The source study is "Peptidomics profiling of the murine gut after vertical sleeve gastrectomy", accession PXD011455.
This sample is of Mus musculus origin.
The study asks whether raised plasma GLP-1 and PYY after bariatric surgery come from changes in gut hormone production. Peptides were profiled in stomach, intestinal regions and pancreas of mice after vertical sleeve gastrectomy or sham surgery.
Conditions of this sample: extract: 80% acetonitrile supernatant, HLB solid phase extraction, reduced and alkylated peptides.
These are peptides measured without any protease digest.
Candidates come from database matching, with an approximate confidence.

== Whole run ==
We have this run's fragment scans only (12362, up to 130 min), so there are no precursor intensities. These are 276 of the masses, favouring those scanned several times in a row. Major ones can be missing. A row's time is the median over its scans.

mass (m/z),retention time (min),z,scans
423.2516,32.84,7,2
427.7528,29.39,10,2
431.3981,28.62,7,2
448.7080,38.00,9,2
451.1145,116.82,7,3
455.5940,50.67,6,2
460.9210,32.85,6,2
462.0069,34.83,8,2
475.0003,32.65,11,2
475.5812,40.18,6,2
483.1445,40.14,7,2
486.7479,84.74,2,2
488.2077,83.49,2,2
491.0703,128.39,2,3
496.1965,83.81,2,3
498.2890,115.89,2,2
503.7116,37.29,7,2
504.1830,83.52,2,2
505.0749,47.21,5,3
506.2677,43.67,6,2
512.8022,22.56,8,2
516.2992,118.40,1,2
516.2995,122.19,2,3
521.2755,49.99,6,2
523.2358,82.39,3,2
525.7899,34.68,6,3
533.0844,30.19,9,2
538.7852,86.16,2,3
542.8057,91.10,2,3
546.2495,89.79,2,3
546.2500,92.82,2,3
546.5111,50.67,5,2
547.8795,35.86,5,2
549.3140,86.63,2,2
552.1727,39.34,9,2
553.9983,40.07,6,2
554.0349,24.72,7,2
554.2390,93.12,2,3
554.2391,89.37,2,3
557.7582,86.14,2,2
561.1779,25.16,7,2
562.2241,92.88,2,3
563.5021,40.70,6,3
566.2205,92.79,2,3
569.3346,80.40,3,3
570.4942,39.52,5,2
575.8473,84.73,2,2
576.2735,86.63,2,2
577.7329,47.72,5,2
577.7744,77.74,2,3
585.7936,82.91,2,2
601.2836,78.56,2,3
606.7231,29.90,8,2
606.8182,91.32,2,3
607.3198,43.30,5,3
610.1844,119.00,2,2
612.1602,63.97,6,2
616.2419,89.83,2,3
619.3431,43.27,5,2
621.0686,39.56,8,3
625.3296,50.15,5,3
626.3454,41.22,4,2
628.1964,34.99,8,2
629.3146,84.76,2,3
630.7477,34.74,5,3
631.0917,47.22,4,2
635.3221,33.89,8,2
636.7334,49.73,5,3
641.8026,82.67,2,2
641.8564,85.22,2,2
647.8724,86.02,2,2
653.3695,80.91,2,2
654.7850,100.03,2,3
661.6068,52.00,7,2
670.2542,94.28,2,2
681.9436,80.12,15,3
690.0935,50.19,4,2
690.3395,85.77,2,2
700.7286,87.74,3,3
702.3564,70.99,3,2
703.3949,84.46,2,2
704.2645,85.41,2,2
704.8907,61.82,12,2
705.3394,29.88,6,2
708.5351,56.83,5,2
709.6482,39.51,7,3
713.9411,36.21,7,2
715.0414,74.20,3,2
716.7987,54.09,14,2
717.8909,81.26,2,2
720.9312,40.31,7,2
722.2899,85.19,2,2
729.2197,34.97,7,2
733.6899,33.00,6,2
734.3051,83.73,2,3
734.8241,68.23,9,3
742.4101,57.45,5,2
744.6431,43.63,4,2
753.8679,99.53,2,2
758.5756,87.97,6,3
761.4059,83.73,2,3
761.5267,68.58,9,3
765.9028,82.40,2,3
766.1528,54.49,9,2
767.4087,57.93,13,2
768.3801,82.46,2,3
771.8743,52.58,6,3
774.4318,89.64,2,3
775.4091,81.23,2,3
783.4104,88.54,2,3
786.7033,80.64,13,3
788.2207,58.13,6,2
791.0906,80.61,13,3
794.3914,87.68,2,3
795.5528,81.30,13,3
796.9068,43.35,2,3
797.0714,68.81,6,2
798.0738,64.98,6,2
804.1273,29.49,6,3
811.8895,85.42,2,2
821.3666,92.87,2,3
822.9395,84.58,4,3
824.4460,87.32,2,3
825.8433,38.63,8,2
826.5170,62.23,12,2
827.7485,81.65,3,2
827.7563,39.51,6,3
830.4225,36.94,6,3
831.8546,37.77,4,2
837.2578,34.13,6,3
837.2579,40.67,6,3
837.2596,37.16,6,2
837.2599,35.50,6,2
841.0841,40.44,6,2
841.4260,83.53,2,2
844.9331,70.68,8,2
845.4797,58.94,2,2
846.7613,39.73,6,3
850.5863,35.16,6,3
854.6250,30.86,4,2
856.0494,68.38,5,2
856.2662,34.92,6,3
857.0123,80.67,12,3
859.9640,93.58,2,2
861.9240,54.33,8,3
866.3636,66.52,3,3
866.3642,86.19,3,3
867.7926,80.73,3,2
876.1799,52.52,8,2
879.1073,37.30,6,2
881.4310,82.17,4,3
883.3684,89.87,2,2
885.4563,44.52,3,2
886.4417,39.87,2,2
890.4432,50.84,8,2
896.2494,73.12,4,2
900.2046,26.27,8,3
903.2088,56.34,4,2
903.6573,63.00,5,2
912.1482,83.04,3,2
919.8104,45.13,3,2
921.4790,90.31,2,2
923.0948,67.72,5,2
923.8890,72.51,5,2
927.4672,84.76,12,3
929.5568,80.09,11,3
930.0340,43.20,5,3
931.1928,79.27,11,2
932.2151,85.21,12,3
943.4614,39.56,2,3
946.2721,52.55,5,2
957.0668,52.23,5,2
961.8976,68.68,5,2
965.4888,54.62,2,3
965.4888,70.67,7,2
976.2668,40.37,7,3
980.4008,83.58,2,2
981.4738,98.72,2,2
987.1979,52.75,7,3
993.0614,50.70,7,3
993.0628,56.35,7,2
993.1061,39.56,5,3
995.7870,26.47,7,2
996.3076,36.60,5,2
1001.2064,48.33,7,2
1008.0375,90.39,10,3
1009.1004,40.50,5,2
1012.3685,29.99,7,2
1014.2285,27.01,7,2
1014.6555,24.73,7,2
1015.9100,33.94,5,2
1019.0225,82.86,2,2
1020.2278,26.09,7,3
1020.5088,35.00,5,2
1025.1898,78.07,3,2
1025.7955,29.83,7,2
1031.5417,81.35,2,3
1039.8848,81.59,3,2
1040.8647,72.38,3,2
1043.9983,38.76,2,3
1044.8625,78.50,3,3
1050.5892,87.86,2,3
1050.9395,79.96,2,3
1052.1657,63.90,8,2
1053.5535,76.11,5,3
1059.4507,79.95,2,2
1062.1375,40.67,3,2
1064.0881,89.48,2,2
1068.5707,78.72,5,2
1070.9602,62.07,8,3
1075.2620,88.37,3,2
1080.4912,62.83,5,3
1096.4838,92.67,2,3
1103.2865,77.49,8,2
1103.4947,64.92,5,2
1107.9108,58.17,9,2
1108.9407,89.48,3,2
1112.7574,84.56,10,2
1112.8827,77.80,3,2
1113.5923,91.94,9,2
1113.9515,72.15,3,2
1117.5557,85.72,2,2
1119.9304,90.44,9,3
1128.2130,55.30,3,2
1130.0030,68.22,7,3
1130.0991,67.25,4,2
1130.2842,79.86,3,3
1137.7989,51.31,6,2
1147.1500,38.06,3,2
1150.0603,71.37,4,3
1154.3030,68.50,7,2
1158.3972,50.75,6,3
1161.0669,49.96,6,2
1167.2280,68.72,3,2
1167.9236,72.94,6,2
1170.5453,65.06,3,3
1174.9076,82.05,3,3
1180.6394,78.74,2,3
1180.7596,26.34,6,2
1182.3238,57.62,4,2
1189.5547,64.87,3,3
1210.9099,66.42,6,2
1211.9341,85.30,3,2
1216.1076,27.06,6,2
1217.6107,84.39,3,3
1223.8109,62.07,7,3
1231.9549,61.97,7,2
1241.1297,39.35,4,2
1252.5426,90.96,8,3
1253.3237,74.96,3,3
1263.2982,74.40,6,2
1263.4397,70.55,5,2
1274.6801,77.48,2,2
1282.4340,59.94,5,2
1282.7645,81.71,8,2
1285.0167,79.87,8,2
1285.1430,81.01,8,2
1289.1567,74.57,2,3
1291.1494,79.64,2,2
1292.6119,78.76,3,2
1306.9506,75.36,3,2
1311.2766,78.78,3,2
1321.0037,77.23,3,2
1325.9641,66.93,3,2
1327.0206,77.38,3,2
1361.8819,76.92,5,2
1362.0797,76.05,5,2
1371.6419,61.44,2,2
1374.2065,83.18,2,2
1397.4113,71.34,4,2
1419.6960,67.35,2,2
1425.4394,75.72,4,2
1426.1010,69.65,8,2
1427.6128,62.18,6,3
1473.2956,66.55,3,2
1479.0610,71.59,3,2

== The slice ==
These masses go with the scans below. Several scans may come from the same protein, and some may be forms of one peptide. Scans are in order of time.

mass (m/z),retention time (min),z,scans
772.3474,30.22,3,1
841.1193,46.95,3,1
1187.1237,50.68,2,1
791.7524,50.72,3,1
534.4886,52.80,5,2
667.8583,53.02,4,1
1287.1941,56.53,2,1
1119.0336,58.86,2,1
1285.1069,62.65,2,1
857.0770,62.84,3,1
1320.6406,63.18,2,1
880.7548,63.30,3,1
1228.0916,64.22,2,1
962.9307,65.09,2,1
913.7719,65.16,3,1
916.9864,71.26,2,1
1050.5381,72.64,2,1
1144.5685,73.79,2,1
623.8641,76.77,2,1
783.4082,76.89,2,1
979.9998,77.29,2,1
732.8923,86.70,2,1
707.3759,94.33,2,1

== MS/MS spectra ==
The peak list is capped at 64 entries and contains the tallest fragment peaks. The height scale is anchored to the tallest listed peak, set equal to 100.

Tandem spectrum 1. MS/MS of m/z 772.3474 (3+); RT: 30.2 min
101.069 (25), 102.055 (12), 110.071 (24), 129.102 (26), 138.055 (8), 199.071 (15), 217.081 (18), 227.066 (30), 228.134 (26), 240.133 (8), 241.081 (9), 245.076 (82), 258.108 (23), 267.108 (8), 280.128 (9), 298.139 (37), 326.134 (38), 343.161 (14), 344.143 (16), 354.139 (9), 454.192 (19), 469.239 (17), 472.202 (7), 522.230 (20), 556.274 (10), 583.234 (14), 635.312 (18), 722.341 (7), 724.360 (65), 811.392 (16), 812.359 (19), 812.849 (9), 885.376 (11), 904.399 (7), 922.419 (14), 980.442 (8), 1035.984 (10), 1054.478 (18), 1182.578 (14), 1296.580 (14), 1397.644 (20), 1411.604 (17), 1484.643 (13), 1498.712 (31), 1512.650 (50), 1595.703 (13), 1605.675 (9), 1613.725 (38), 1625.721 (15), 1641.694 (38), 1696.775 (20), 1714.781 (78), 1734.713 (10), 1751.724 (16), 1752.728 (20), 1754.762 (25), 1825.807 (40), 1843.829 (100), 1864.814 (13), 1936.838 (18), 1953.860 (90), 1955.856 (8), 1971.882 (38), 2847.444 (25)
Candidate sequences: {"EDVQETDTSQKDQSPASHEIA": 0.99}
Matched peaks: y17 at 1843.829 | y18-H2O at 1953.860 | b2 at 245.076 | y16 at 1714.781 | y7 at 724.360 | y17-H2O at 1825.807 | b3-H2O at 326.134 | y15 at 1613.725 | y18 at 1971.882 | y14 at 1498.712 | b2-H2O at 227.066 | VQ internal at 228.134 | Imm-H at 110.071 | QE internal at 258.108 | y13 at 1397.644 | PASHE internal at 522.230 | y16-H2O at 1696.775 | b4-H2O at 454.192 | y10 at 1054.478 | a2 at 217.081 | PASHEI internal at 635.312 | y4 at 469.239 | b3 at 344.143 | y8 at 811.392 | DVQ internal at 343.161 | b5-H2O at 583.234 | y11 at 1182.578 | y17++ at 922.419 | y15-H2O at 1595.703 | a1 at 102.055 | y5 at 556.274 | y19++ at 1035.984 | SHE internal at 354.139 | HE internal at 267.108 | b4 at 472.202

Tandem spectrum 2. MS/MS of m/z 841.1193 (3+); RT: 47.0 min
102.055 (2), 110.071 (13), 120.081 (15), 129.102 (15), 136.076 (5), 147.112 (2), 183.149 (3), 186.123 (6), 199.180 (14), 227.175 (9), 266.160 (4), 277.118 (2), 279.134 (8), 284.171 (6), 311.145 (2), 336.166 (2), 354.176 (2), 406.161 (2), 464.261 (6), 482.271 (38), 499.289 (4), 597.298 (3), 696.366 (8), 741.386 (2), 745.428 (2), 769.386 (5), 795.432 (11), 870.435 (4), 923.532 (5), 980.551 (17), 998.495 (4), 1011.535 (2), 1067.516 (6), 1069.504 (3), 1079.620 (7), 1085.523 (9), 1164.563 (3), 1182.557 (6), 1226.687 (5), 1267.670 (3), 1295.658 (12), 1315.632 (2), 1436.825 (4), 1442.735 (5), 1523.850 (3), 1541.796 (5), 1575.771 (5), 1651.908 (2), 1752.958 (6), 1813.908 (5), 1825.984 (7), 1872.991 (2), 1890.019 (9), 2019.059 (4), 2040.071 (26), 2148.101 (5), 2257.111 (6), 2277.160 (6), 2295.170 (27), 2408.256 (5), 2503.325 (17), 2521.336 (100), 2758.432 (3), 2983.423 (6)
Candidate sequences: {"IIFEEHTQSPIFVGKVVDPTHK": 0.99}
Matched peaks: parent at 2521.336 | y4 at 482.271 | y20 at 2295.170 | b18 at 2040.071 | y9 at 980.551 | Imm-F at 120.081 | y1-H2O at 129.102 | a2 at 199.180 | Imm-H at 110.071 | b11 at 1295.658 | y7 at 795.432 | b2 at 227.175 | b9 at 1085.523 | y17 at 1890.019 | y6 at 696.366 | b16 at 1825.984 | y10 at 1079.620 | b9-H2O at 1067.516 | y4-H2O at 464.261 | y2 at 284.171 | GK internal at 186.123 | y20-H2O at 2277.160 | y16 at 1752.958 | y11 at 1226.687 | y8 at 923.532 | y21 at 2408.256 | y19 at 2148.101 | b13 at 1541.796 | b12 at 1442.735 | b6 at 769.386 | y18 at 2019.059 | y13 at 1436.825 | b7 at 870.435 | y2-H2O at 266.160 | b8 at 998.495 | y14 at 1523.850 | y5 at 597.298 | b10-H2O at 1164.563 | a11 at 1267.670 | FE internal at 277.118 | y17-NH3 at 1872.991 | y15 at 1651.908 | Imm-E at 102.055 | b18-H2O++ at 1011.535 | y1 at 147.112 | FEE internal at 406.161 | PTH internal at 336.166 | a6 at 741.386

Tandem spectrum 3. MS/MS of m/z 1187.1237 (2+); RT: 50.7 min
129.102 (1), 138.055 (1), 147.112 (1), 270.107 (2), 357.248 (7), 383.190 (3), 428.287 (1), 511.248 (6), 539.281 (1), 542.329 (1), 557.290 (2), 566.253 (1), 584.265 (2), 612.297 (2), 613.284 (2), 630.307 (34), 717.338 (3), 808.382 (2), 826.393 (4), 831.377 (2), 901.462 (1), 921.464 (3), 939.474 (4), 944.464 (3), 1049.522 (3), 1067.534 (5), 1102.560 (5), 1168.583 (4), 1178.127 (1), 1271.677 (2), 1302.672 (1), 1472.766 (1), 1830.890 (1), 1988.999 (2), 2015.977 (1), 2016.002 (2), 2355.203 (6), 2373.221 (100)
Candidate sequences: {"ITRIFNNGADLSGITEENAPLK": 0.90}
Matched peaks: parent at 2373.221 | y3 at 357.248 | b10 at 1102.560 | y12 at 1271.677 | b14 at 1472.766 | y4 at 428.287 | parent-H2O++ at 1178.127 | y8 at 901.462 | y1 at 147.112 | y1-H2O at 129.102 | y5 at 542.329 | b12 at 1302.672

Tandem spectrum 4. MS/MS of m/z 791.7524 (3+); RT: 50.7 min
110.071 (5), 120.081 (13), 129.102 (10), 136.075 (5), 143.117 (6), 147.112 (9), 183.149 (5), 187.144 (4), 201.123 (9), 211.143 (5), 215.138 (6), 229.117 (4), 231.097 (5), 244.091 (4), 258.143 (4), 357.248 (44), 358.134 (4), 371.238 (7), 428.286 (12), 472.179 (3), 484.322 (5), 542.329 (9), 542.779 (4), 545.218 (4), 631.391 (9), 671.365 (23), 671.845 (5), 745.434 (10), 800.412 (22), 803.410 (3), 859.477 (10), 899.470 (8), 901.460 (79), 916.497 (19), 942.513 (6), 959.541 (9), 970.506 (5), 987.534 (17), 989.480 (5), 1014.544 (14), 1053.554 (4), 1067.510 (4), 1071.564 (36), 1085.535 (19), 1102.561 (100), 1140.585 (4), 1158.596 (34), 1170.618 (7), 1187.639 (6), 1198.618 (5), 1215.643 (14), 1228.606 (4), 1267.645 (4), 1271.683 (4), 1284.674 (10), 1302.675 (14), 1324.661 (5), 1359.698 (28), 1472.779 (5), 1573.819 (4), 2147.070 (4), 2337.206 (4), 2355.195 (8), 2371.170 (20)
Same neutral mass as scan 3, in a different charge state and at about the same time. The peaks in common include that scan's b12, b14, y1, y3, y4, y5, y8 and y12.
Candidate sequences: {"ITRIFNNGADLSGITEENAPLK": 0.99}
Matched peaks: b10 at 1102.561 | y8 at 901.460 | y3 at 357.248 | y10 at 1071.564 | y11 at 1158.596 | b13 at 1359.698 | y6 at 671.365 | y7 at 800.412 | b8 at 916.497 | b10-NH3 at 1085.535 | b9 at 987.534 | y9 at 1014.544 | b11 at 1215.643 | b12 at 1302.675 | Imm-F at 120.081 | y4 at 428.286 | b7 at 859.477 | y1-H2O at 129.102 | b6 at 745.434 | b12-H2O at 1284.674 | b5 at 631.391 | y1 at 147.112 | LS internal at 201.123 | y5 at 542.329 | a9 at 959.541 | b8-NH3 at 899.470 | b3 at 371.238 | b2 at 215.138 | b9-NH3 at 970.506 | b14 at 1472.779 | b4 at 484.322 | TE internal at 231.097 | PL internal at 211.143 | b11-NH3 at 1198.618 | PL-CO internal at 183.149 | b13-NH3++ at 671.845 | EN internal at 244.091 | b15 at 1573.819 | y12 at 1271.683 | NGAD internal at 358.134 | DL internal at 229.117 | y10-H2O at 1053.554 | a2 at 187.144 | y11-H2O at 1140.585 | LSG internal at 258.143 | b10-H2O++ at 542.779

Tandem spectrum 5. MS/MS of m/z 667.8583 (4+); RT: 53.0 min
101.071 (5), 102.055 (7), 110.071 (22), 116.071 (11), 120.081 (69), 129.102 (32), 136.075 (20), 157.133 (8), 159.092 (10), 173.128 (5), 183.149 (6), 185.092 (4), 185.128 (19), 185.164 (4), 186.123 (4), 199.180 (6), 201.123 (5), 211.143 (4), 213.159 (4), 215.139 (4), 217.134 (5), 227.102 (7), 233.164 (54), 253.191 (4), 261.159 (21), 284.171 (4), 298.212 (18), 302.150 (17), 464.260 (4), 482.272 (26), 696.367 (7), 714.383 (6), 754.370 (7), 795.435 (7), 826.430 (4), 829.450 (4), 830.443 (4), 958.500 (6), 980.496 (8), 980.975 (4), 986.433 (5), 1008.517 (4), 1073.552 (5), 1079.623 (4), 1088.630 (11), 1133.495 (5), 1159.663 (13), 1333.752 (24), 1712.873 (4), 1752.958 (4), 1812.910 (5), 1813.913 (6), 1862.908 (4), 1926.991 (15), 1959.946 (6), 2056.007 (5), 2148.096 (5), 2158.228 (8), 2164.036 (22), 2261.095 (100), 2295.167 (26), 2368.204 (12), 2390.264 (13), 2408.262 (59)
Compared with scan 2, this peptide measures about 147.07 Da heavier. Recurring here: that scan's y4, y6, y7, y10, y16, y19, y20 and y21.
Candidate sequences: {"FIIFEEHTQSPIFVGKVVDPTHK": 0.90}
Matched peaks: Imm-F at 120.081 | y21 at 2408.262 | a2 at 233.164 | y1-H2O at 129.102 | y4 at 482.272 | y20 at 2295.167 | Imm-H at 110.071 | b2 at 261.159 | y21-H2O at 2390.264 | b21-NH3 at 2368.204 | y7 at 795.435 | Imm-E at 102.055 | y6 at 696.367 | PI-CO internal at 183.149 | y19 at 2148.096 | Imm-Q at 101.071 | y16 at 1752.958 | y4-H2O at 464.260 | GK internal at 186.123 | y2 at 284.171 | y10 at 1079.623 | SP internal at 185.092 | PI internal at 211.143

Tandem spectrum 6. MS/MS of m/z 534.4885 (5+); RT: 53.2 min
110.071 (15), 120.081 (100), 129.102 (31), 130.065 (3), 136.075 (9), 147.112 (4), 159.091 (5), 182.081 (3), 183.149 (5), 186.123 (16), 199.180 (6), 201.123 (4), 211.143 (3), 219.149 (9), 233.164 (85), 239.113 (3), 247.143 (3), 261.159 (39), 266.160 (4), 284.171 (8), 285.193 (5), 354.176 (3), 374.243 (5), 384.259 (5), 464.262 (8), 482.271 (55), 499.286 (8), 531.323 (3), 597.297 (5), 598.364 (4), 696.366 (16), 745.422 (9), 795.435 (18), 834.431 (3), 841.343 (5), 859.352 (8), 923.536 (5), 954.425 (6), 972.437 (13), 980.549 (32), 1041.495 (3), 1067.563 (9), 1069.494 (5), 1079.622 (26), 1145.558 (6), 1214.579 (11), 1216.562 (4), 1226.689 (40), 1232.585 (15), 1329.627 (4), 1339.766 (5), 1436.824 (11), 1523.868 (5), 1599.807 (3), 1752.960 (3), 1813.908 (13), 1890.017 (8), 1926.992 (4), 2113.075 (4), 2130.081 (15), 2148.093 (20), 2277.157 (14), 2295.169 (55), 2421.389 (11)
Same neutral mass as scan 5, in a different charge state and at about the same time. Shared peaks include that scan's y2, y4, y6, y7, y10, y16, y19 and y20.
Candidate sequences: {"FIIFEEHTQSPIFVGKVVDPTHK": 0.99}
Matched peaks: Imm-F at 120.081 | a2 at 233.164 | y4 at 482.271 | y20 at 2295.169 | y11 at 1226.689 | b2 at 261.159 | y9 at 980.549 | y1-H2O at 129.102 | y10 at 1079.622 | y19 at 2148.093 | y7 at 795.435 | GK internal at 186.123 | y6 at 696.366 | Imm-H at 110.071 | b10 at 1232.585 | y19-H2O at 2130.081 | y20-H2O at 2277.157 | y13 at 1436.824 | b10-H2O at 1214.579 | FV-CO internal at 219.149 | y4-H2O at 464.262 | y17 at 1890.017 | y2 at 284.171 | b9 at 1145.558 | y5 at 597.297 | b3 at 374.243 | PI-CO internal at 183.149 | y8 at 923.536 | VGK internal at 285.193 | y12 at 1339.766 | VGKV internal at 384.259 | y2-H2O at 266.160 | y1 at 147.112 | FV internal at 247.143 | y16 at 1752.960 | HT internal at 239.113 | PI internal at 211.143

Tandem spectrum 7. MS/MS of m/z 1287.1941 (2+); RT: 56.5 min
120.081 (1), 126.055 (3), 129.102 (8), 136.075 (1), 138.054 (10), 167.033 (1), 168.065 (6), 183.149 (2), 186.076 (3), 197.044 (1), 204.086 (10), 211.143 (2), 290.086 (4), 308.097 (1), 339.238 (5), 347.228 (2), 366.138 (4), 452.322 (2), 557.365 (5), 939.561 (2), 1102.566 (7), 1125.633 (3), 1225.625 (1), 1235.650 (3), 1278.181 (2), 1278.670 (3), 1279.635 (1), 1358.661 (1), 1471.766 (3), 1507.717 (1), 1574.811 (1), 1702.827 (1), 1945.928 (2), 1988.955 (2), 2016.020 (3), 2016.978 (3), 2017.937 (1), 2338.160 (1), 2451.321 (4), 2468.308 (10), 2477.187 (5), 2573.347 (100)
Candidate sequences: {"ITRIFNNGADLSGITEENAPLKLS": 0.60}
Matched peaks: parent at 2573.347 | b23 at 2468.308 | b10 at 1102.566 | y5 at 557.365 | b23-NH3 at 2451.321 | parent-NH3++ at 1278.670 | b19 at 2016.978 | b18 at 1945.928 | y3 at 347.228 | parent-H2O++ at 1278.181 | Imm-F at 120.081 | b22-NH3 at 2338.160

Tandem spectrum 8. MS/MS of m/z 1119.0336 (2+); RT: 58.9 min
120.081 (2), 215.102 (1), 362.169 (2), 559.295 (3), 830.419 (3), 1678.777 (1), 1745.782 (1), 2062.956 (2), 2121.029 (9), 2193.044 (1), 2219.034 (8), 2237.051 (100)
Candidate sequences: {"DVFIGSYYTVFDRDNNRVG": 0.90}
Matched peaks: parent at 2237.051 | y7 at 830.419 | y5 at 559.295 | b17 at 2062.956 | b3 at 362.169 | Imm-F at 120.081 | y15-NH3 at 1745.782 | b14 at 1678.777 | b2 at 215.102

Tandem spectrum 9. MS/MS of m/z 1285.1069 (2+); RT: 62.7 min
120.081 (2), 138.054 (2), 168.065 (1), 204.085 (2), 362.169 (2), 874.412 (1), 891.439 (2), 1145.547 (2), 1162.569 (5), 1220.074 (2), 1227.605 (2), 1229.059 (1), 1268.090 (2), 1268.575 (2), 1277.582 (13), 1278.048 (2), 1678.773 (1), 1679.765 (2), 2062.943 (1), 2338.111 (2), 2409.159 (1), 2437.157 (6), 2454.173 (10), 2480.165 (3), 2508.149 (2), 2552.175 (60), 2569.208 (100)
Relative to scan 8, the neutral mass is about 332.15 Da heavier. Shared peaks include that scan's b3, b14 and b17. Moved by the same mass: scan 8's y5 to 891.439 (y8 here), y7 to 1162.569 (y10 here).
Candidate sequences: {"DVFIGSYYTVFDRDNNRVGFAN": 0.90}
Matched peaks: parent at 2569.208 | y11 at 1277.582 | y21 at 2454.173 | b21 at 2437.157 | y10 at 1162.569 | y8 at 891.439 | y21++ at 1227.605 | b10 at 1145.547 | b14 13C at 1679.765 | b3 at 362.169 | Imm-F at 120.081 | y20-NH3 at 2338.111 | b14 at 1678.773 | a21 at 2409.159 | y8-NH3 at 874.412 | b17 at 2062.943

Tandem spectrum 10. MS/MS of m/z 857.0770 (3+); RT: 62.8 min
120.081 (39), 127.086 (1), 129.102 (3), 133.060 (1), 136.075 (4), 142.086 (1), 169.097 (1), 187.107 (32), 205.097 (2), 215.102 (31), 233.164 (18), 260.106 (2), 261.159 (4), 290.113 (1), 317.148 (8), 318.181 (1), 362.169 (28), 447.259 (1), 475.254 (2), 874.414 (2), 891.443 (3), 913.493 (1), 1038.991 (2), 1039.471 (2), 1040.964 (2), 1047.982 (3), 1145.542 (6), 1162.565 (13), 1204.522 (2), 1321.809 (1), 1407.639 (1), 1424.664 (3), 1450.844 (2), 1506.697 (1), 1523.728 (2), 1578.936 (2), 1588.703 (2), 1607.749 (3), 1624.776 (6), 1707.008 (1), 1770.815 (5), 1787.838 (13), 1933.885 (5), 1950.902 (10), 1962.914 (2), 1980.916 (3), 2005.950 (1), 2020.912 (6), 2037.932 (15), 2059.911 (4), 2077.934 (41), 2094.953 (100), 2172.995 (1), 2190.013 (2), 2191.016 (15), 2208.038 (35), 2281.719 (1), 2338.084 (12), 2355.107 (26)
The same neutral mass as scan 9, at another charge and at about the same time. Shared peaks include that scan's b3, b10, y8 and y10.
Candidate sequences: {"DVFIGSYYTVFDRDNNRVGFAN": 0.99}
Matched peaks: y18 at 2094.953 | y18-NH3 at 2077.934 | Imm-F at 120.081 | y19 at 2208.038 | a2 at 187.107 | b2 at 215.102 | b3 at 362.169 | y20 at 2355.107 | FI-CO internal at 233.164 | y19-NH3 at 2191.016 | y17 at 2037.932 | y15 at 1787.838 | y10 at 1162.565 | y20-NH3 at 2338.084 | y16 at 1950.902 | y17-NH3 at 2020.912 | y14 at 1624.776 | b10 at 1145.542 | y16-NH3 at 1933.885 | y15-NH3 at 1770.815 | FI internal at 261.159 | Imm-Y at 136.075 | y8 at 891.443 | y12 at 1424.664 | y14-NH3 at 1607.749 | y18++ at 1047.982 | y13 at 1523.728 | y18-NH3++ at 1039.471 | y19-H2O at 2190.013 | b4 at 475.254 | y8-NH3 at 874.414 | GF internal at 205.097 | b12 at 1407.639 | y1 at 133.060 | FIG internal at 318.181 | y13-NH3 at 1506.697 | a4 at 447.259

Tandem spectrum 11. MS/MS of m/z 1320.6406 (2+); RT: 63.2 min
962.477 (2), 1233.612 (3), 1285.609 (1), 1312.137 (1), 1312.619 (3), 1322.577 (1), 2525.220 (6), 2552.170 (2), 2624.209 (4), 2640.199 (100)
Candidate sequences: {"DVFIGSYYTVFDRDNNRVGFANA": 0.60}
Matched peaks: y22 at 2525.220 | y11 at 1233.612 | y9 at 962.477 | parent-NH3++ at 1312.137

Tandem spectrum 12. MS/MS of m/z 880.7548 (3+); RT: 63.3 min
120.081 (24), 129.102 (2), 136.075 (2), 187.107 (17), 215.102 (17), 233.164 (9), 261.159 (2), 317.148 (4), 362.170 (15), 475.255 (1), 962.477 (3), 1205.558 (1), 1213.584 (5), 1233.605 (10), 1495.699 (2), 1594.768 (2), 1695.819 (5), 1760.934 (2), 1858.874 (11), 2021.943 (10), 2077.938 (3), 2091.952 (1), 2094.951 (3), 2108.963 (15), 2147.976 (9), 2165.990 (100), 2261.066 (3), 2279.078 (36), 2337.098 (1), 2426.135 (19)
Against scan 10, the neutral mass is about 71.03 Da heavier. The peaks in common include scan 10's b2, b3 and b4. Moved by the same mass: scan 10's y8 to 962.477 (y9 here), y10 to 1233.605 (y11 here), y12 to 1495.699 (y13 here), y13 to 1594.768 (y14 here), y14 to 1695.819 (y15 here).
Candidate sequences: {"DVFIGSYYTVFDRDNNRVGFANA": 0.99}
Matched peaks: y19 at 2165.990 | y20 at 2279.078 | Imm-F at 120.081 | y21 at 2426.135 | a2 at 187.107 | b2 at 215.102 | b3 at 362.170 | y18 at 2108.963 | y16 at 1858.874 | y11 at 1233.605 | y17 at 2021.943 | FI-CO internal at 233.164 | y19-H2O at 2147.976 | y21++ at 1213.584 | y15 at 1695.819 | y20-H2O at 2261.066 | y9 at 962.477 | FI internal at 261.159 | Imm-Y at 136.075 | y13 at 1495.699 | y14 at 1594.768 | y18-NH3 at 2091.952 | b4 at 475.255

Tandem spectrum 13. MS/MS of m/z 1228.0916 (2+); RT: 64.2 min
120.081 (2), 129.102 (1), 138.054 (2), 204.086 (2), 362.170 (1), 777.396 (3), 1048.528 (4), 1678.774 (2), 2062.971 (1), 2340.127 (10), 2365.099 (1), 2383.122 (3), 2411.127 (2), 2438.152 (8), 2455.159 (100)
Against scan 9, the neutral mass is about 114.03 Da lighter. Recurring here: scan 9's b3, b14 and b17. Shifted by that mass: scan 9's y8 to 777.396 (y7 here), y10 to 1048.528 (y9 here), y21 to 2340.127 (y20 here).
Candidate sequences: {"DVFIGSYYTVFDRDNNRVGFA": 0.90}
Matched peaks: parent at 2455.159 | y20 at 2340.127 | y9 at 1048.528 | y7 at 777.396 | b14 at 1678.774 | Imm-F at 120.081 | b17 at 2062.971 | b3 at 362.170

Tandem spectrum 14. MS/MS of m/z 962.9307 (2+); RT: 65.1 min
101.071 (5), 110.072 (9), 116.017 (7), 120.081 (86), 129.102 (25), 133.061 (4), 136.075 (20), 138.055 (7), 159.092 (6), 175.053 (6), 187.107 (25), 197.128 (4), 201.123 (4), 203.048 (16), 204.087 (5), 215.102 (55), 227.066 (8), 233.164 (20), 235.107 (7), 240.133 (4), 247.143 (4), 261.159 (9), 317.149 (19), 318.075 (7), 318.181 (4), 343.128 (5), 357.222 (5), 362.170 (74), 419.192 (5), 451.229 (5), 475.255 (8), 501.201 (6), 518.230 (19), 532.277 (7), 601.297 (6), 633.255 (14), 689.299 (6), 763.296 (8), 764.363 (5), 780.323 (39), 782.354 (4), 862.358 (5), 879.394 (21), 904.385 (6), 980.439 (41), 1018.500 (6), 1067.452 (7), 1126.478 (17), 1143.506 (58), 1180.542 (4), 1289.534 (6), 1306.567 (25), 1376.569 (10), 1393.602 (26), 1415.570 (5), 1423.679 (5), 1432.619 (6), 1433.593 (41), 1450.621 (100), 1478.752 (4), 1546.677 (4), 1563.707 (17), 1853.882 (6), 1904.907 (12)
Relative to scan 10, this peptide measures about 644.36 Da lighter. The peaks in common include that scan's b2, b3, b4 and y1. Shifted by that mass: that scan's y16 to 1306.567 (y10 here), y18 to 1450.621 (y12 here), y19 to 1563.707 (y13 here).
Candidate sequences: {"DVFIGSYYTVFDRDNN": 0.90}
Matched peaks: y12 at 1450.621 | Imm-F at 120.081 | b3 at 362.170 | y9 at 1143.506 | b2 at 215.102 | y12-NH3 at 1433.593 | y8 at 980.439 | y6 at 780.323 | y11 at 1393.602 | a2 at 187.107 | y10 at 1306.567 | y7 at 879.394 | FI-CO internal at 233.164 | Imm-Y at 136.075 | y4 at 518.230 | y13 at 1563.707 | y9-NH3 at 1126.478 | y5 at 633.255 | y11-NH3 at 1376.569 | FI internal at 261.159 | b4 at 475.255 | y6-NH3 at 763.296 | b5 at 532.277 | b6-H2O at 601.297 | y10-NH3 at 1289.534 | y4-NH3 at 501.201 | y12-H2O at 1432.619 | b7-H2O at 764.363 | FIG internal at 318.181 | TV internal at 201.123 | VF internal at 247.143 | y13-NH3 at 1546.677 | y1 at 133.061 | y13++ at 782.354

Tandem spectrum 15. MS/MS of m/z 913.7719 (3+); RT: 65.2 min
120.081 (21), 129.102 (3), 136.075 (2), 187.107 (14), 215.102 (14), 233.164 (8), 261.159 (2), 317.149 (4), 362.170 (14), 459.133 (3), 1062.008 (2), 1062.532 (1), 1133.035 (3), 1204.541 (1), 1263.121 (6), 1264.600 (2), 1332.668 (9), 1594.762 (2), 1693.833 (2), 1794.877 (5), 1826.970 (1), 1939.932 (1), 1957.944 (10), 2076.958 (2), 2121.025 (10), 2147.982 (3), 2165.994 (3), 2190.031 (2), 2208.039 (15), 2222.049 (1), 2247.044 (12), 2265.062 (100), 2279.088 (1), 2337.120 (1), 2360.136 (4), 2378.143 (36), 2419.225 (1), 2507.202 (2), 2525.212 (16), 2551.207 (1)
Relative to scan 12, this peptide measures about 99.05 Da heavier. Shared peaks include that scan's b2 and b3. Moved by the same mass: scan 12's y11 to 1332.668 (y12 here), y13 to 1594.762 (y14 here), y14 to 1693.833 (y15 here), y15 to 1794.877 (y16 here), y16 to 1957.944 (y17 here).
Candidate sequences: {"DVFIGSYYTVFDRDNNRVGFANAV": 0.90}
Matched peaks: y20 at 2265.062 | y21 at 2378.143 | Imm-F at 120.081 | y22 at 2525.212 | y19 at 2208.039 | a2 at 187.107 | b3 at 362.170 | b2 at 215.102 | y20-H2O at 2247.044 | y18 at 2121.025 | y17 at 1957.944 | y12 at 1332.668 | FI-CO internal at 233.164 | y22++ at 1263.121 | y16 at 1794.877 | y21-H2O at 2360.136 | y20++ at 1133.035 | Imm-Y at 136.075 | y15 at 1693.833 | y19-H2O at 2190.031 | FI internal at 261.159 | y14 at 1594.762 | y22-H2O at 2507.202 | y17-H2O at 1939.932 | b22 at 2551.207

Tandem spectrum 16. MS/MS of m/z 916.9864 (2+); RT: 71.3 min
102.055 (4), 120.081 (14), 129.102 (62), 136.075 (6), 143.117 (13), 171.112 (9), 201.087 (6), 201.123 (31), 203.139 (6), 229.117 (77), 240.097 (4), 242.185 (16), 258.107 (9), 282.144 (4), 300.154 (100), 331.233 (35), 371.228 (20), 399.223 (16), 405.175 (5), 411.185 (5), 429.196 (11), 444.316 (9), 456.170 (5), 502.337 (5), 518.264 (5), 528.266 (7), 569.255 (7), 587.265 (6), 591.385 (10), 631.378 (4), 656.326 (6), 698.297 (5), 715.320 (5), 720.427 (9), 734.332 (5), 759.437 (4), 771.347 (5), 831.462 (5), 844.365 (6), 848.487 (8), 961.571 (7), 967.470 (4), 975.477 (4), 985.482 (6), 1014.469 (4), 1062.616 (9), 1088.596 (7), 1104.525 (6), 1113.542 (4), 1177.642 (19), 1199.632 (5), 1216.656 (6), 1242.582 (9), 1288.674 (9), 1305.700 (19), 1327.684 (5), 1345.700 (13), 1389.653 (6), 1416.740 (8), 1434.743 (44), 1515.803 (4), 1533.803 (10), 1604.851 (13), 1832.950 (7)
Candidate sequences: {"VEAVEQDTLQEFLKLA": 0.99}
Matched peaks: b3 at 300.154 | b2 at 229.117 | y12 at 1434.743 | y3 at 331.233 | a2 at 201.123 | a4 at 371.228 | y10 at 1177.642 | y11 at 1305.700 | LK internal at 242.185 | b4 at 399.223 | Imm-F at 120.081 | y14 at 1604.851 | AV-CO internal at 143.117 | EAVE internal at 429.196 | y13 at 1533.803 | y5 at 591.385 | y11-NH3 at 1288.674 | y9 at 1062.616 | y4 at 444.316 | y6 at 720.427 | b11 at 1242.582 | EQ internal at 258.107 | AV internal at 171.112 | y7 at 848.487 | y12-H2O at 1416.740 | b5 at 528.266 | parent at 1832.950 | y8 at 961.571 | EA internal at 201.087 | b12 at 1389.653 | b9 at 985.482 | y2 at 203.139 | b6 at 656.326 | QEF internal at 405.175 | y7-NH3 at 831.462 | b7 at 771.347 | FLKL internal at 502.337 | b3-H2O at 282.144 | Imm-E at 102.055 | y13-H2O at 1515.803 | b9-H2O at 967.470 | EQ-H2O internal at 240.097 | b10 at 1113.542

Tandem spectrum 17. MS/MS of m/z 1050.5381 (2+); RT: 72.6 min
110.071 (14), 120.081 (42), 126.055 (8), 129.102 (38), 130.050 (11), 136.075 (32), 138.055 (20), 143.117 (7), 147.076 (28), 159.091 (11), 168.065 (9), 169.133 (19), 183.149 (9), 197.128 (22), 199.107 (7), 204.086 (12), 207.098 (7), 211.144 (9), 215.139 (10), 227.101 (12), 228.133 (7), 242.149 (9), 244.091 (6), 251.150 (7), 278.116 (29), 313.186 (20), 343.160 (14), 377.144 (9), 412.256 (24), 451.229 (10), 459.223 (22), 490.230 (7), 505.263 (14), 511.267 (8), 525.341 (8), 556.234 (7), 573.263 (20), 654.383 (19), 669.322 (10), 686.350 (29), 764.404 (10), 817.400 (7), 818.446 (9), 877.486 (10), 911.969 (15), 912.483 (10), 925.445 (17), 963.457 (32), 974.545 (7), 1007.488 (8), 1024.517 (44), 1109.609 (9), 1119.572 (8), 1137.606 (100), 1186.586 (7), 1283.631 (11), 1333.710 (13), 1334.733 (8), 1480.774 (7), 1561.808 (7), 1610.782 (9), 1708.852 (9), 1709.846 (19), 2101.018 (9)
Candidate sequences: {"YPHISVNNVLPVFDNLMQ": 0.99}
Matched peaks: b10 at 1137.606 | b9 at 1024.517 | Imm-F at 120.081 | y8 at 963.457 | Imm-Y at 136.075 | y2 at 278.116 | PVFDNL internal at 686.350 | y1 at 147.076 | PV internal at 197.128 | PVFD internal at 459.223 | PVFDN internal at 573.263 | b15 at 1709.846 | PV-CO internal at 169.133 | b8 at 925.445 | b16++ at 911.969 | DNL internal at 343.160 | Imm-H at 110.071 | b12 at 1333.710 | y1-NH3 at 130.050 | LP-CO internal at 183.149 | FDN internal at 377.144 | LP internal at 211.144 | a10 at 1109.609 | b9-NH3 at 1007.488 | b10-H2O at 1119.572 | b4 at 511.267 | FDNL internal at 490.230 | NL internal at 228.133 | HI internal at 251.150 | b13 at 1480.774

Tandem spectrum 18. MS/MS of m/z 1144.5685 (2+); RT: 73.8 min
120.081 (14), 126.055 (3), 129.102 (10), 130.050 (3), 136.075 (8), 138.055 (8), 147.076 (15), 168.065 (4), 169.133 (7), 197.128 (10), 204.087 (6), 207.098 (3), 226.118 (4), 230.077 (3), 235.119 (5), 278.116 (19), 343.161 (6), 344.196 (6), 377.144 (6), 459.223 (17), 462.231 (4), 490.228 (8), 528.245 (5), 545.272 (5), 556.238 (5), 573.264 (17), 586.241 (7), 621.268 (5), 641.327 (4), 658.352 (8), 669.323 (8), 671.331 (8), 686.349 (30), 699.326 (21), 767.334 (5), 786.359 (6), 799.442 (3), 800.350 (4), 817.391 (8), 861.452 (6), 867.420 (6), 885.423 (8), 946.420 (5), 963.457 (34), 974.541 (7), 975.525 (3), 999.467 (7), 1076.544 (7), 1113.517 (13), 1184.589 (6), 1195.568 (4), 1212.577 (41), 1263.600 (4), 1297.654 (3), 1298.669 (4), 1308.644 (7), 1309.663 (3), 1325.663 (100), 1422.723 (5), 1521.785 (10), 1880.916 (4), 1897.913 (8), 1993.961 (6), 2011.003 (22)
Compared with scan 17, this peptide measures about 188.06 Da heavier. Shared peaks include that scan's y1, y2 and y8. Moved by the same mass: scan 17's b4 to 699.326 (b6 here), b8 to 1113.517 (b10 here), b9 to 1212.577 (b11 here), b10 to 1325.663 (b12 here), b12 to 1521.785 (b14 here).
Candidate sequences: {"MGYPHISVNNVLPVFDNLMQ": 0.99}
Matched peaks: b12 at 1325.663 | b11 at 1212.577 | y8 at 963.457 | PVFDNL internal at 686.349 | b18 at 2011.003 | b6 at 699.326 | y2 at 278.116 | PVFDN internal at 573.264 | PVFD internal at 459.223 | y1 at 147.076 | Imm-F at 120.081 | b10 at 1113.517 | b14 at 1521.785 | PV internal at 197.128 | FDNL internal at 490.228 | Imm-Y at 136.075 | b8 at 885.423 | a6 at 671.331 | b17 at 1897.913 | PV-CO internal at 169.133 | y9 at 1076.544 | b5 at 586.241 | b9 at 999.467 | b12-NH3 at 1308.644 | FDN internal at 377.144 | b8-H2O at 867.420 | b18-NH3 at 1993.961 | DNL internal at 343.161 | b7 at 786.359 | PVF internal at 344.196 | a11 at 1184.589 | y8-NH3 at 946.420 | y6 at 767.334 | PH internal at 235.119 | b13 at 1422.723 | b17-NH3 at 1880.916 | b11-NH3 at 1195.568 | DN internal at 230.077 | y1-NH3 at 130.050

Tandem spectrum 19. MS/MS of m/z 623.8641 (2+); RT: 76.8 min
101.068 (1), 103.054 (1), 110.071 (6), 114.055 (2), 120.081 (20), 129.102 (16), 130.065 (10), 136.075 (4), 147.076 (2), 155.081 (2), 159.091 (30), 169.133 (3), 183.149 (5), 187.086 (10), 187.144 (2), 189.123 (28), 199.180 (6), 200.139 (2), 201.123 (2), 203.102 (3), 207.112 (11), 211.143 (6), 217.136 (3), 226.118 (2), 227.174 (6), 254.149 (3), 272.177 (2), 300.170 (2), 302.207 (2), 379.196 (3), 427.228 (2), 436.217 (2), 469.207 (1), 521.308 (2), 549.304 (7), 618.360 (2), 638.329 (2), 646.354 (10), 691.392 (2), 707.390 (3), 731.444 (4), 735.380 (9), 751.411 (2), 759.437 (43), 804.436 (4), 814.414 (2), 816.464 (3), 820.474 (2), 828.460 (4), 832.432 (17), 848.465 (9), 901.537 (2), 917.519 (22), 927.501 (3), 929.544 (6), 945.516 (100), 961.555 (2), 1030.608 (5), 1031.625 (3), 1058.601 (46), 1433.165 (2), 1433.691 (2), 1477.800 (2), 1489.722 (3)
Candidate sequences: {"IPPPSGPLWILG": 0.99}
Matched peaks: b9 at 945.516 | b10 at 1058.601 | b8 at 759.437 | Imm-W at 159.091 | y2 at 189.123 | a9 at 917.519 | b7 at 646.354 | b6 at 549.304 | IL-CO internal at 199.180 | IL internal at 227.174 | b2 at 211.143 | a10 at 1030.608 | a2 at 183.149 | a8 at 731.444 | PPPS internal at 379.196 | b9-H2O at 927.501 | LW-CO internal at 272.177 | PPPSG internal at 436.217 | GP internal at 155.081 | a7 at 618.360 | PSGPLW internal at 638.329 | LW internal at 300.170 | a6 at 521.308 | y3 at 302.207

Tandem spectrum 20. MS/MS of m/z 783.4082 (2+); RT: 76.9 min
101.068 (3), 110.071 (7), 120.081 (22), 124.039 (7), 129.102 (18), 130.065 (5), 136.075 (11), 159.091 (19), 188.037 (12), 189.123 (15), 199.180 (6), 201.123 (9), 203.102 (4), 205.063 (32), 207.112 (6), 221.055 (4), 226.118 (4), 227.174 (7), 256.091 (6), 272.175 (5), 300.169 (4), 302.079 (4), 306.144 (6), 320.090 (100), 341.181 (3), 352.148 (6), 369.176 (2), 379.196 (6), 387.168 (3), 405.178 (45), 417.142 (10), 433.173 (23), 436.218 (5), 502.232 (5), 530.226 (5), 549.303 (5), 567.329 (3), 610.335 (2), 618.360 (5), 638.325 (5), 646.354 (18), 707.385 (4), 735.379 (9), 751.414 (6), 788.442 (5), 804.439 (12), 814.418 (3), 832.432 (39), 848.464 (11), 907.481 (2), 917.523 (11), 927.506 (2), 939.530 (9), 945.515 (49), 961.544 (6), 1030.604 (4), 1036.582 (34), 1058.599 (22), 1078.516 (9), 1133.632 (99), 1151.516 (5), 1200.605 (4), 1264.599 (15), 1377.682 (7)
Relative to scan 19, this peptide measures about 319.09 Da heavier. The peaks in common include that scan's y2. Moved by the same mass: that scan's b2 to 530.226 (b5 here), b8 to 1078.516 (b11 here), b9 to 1264.599 (b12 here), b10 to 1377.682 (b13 here).
Candidate sequences: {"GM[+15.9949]DIPPPSGPLWILG": 0.99}
Matched peaks: b3 at 320.090 | y11 at 1133.632 | a4 at 405.178 | y10 at 1036.582 | b2 at 205.063 | b4 at 433.173 | Imm-W at 159.091 | y2 at 189.123 | b12 at 1264.599 | b11 at 1078.516 | y9 at 939.530 | IL internal at 227.174 | b13 at 1377.682 | IL-CO internal at 199.180 | b3-CH4SO at 256.091 | PPPS internal at 379.196 | PPPSG internal at 436.218 | PSGPLW internal at 638.325 | PPSGPL internal at 549.303 | a5 at 502.232 | LW-CO internal at 272.175 | b5 at 530.226 | b12-CH4SO at 1200.605 | b3-H2O at 302.079 | LW internal at 300.169 | b4-CH4SO at 369.176

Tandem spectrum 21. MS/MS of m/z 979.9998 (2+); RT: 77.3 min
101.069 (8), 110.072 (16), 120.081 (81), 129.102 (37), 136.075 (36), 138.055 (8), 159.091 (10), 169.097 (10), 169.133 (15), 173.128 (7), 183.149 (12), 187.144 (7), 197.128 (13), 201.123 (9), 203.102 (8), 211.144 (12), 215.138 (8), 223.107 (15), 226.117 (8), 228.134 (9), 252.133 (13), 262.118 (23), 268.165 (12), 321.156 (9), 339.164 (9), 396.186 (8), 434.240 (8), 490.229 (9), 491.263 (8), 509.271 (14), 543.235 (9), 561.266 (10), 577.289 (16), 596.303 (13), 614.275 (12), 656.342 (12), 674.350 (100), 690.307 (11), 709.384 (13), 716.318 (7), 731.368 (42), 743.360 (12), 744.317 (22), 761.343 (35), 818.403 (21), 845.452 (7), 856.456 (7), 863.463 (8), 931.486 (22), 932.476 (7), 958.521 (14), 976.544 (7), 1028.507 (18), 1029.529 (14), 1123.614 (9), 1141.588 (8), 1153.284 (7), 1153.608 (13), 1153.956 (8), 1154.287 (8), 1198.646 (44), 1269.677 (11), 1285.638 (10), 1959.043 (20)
Candidate sequences: {"FNLDAEAPAVLSGPPGSLFG": 0.99}
Matched peaks: y7 at 674.350 | Imm-F at 120.081 | y13 at 1198.646 | y8 at 731.368 | b7 at 761.343 | b2 at 262.118 | y10 at 931.486 | b7-NH3 at 744.317 | y9 at 818.403 | b10 at 1028.507 | y2 at 223.107 | GPP internal at 252.133 | PAV internal at 268.165 | y7-H2O at 656.342 | b6 at 690.307 | y14 at 1269.677 | AP internal at 169.097 | b13 at 1285.638 | b5 at 561.266 | NL internal at 228.134 | LS internal at 201.123 | b4 at 490.229 | SGPP internal at 339.164 | b11 at 1141.588 | LS-CO internal at 173.128

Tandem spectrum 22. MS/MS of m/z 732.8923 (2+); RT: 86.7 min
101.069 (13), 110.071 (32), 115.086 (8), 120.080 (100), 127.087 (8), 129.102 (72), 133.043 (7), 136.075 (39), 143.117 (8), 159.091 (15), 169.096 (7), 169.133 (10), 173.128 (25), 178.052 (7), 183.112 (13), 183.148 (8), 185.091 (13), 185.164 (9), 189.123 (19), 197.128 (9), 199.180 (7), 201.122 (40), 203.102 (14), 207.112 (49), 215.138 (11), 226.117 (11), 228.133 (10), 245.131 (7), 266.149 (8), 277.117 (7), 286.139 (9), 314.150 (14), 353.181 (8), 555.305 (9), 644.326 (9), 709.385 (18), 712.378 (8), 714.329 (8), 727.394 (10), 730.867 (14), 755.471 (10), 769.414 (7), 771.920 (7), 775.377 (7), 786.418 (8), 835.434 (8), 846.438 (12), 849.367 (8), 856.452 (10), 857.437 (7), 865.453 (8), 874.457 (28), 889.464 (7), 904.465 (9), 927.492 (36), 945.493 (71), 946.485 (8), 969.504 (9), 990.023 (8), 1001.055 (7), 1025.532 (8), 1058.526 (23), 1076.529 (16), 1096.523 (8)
Candidate sequences: {"SPVSIATAFAMLSLG": 0.99}
Matched peaks: Imm-F at 120.080 | b10 at 945.493 | b10-H2O at 927.492 | b9 at 874.457 | b11-H2O at 1058.526 | y2 at 189.123 | b8-H2O at 709.385 | b11 at 1076.529 | b2 at 185.091 | b9-H2O at 856.452 | b8 at 727.394 | b6 at 555.305 | b4-H2O at 353.181 | b3-H2O at 266.149

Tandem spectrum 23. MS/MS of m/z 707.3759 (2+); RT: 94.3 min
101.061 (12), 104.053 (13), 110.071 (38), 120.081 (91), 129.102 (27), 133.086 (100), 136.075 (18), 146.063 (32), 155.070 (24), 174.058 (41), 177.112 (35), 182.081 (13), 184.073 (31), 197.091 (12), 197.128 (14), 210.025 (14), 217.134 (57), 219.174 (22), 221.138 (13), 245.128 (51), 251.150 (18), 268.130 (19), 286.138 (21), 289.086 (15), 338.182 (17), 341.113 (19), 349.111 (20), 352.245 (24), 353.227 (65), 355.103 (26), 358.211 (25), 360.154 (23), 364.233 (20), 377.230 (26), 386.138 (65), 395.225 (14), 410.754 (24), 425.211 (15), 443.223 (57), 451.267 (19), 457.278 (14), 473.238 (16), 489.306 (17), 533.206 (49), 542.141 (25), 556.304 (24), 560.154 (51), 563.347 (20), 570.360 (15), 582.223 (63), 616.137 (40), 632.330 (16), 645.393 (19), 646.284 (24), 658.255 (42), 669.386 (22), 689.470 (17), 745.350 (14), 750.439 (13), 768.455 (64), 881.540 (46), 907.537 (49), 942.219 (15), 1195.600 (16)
Candidate sequences: {"[+42.0106]-MDPFLVLLHSLS": 0.99}
Matched peaks: Imm-F at 120.081 | b3 at 386.138 | y7 at 768.455 | y4 at 443.223 | b4 at 533.206 | y8 at 881.540 | b1 at 174.058 | Imm-H at 110.071 | a1 at 146.063 | PFL internal at 358.211 | b5 at 646.284 | y5 at 556.304 | DPF internal at 360.154 | y6 at 669.386 | y10++ at 563.347 | LLH internal at 364.233 | LLHS internal at 451.267 | LHS internal at 338.182 | b10 at 1195.600 | DPFL internal at 473.238 | b2 at 289.086 | y4-H2O at 425.211 | PFLVL internal at 570.360 | PFLV internal at 457.278 | b6 at 745.350 | y7-H2O at 750.439 | Imm-M at 104.053

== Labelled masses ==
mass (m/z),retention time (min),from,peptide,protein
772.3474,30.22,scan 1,EDVQETDTSQKDQSPASHEIA,Serpina1b (or a close relative)
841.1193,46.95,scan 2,IIFEEHTQSPIFVGKVVDPTHK,Serpina1b (or a close relative)
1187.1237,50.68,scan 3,ITRIFNNGADLSGITEENAPLK,Serpina1b (or a close relative)
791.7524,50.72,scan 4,ITRIFNNGADLSGITEENAPLK,Serpina1b (or a close relative)
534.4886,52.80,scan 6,FIIFEEHTQSPIFVGKVVDPTHK,Serpina1b (or a close relative)
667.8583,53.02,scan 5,FIIFEEHTQSPIFVGKVVDPTHK,Serpina1b (or a close relative)
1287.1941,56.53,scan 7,ITRIFNNGADLSGITEENAPLKLS (uncertain),"Serpina1b (or a close relative), if the peptide is right"
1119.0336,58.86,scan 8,DVFIGSYYTVFDRDNNRVG,Ctsd
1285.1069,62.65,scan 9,DVFIGSYYTVFDRDNNRVGFAN,Ctsd
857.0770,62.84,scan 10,DVFIGSYYTVFDRDNNRVGFAN,Ctsd
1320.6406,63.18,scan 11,DVFIGSYYTVFDRDNNRVGFANA (uncertain),"Ctsd, if the peptide is right"
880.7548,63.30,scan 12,DVFIGSYYTVFDRDNNRVGFANA,Ctsd
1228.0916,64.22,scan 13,DVFIGSYYTVFDRDNNRVGFA,Ctsd
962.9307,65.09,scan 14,DVFIGSYYTVFDRDNN,Ctsd
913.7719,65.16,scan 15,DVFIGSYYTVFDRDNNRVGFANAV,Ctsd
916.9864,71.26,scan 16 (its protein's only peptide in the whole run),VEAVEQDTLQEFLKLA,Sh3bgrl3 (rests on one peptide)
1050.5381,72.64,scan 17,YPHISVNNVLPVFDNLMQ,Ctsd
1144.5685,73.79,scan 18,MGYPHISVNNVLPVFDNLMQ,Ctsd
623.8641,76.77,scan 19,IPPPSGPLWILG,Ctsd
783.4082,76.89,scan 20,GM[+15.9949]DIPPPSGPLWILG,Ctsd
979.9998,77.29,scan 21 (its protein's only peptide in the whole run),FNLDAEAPAVLSGPPGSLFG,Itga5 (rests on one peptide)
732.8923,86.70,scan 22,SPVSIATAFAMLSLG,Serpina1b (or a close relative)
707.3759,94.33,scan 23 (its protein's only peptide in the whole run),[+42.0106]-MDPFLVLLHSLS,Fadd (rests on one peptide)

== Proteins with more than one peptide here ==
- Scans 1, 2, 3, 4, 5, 6 and 22: 5 peptides of Alpha-1-antitrypsin 1-2 (Serpina1b, P22599). These scans cover residues 25-45, 71-85, 326-347 and 391-413 of its 413 residues. Each could also come from a close relative. Scan 7 may belong here too.
- Scans 8, 9, 10, 12, 13, 14, 15, 17, 18, 19 and 20: 10 peptides of Cathepsin D (Ctsd, P18242). These scans cover residues 199-218 and 370-408 of its 410 residues. Scan 11 may belong here too.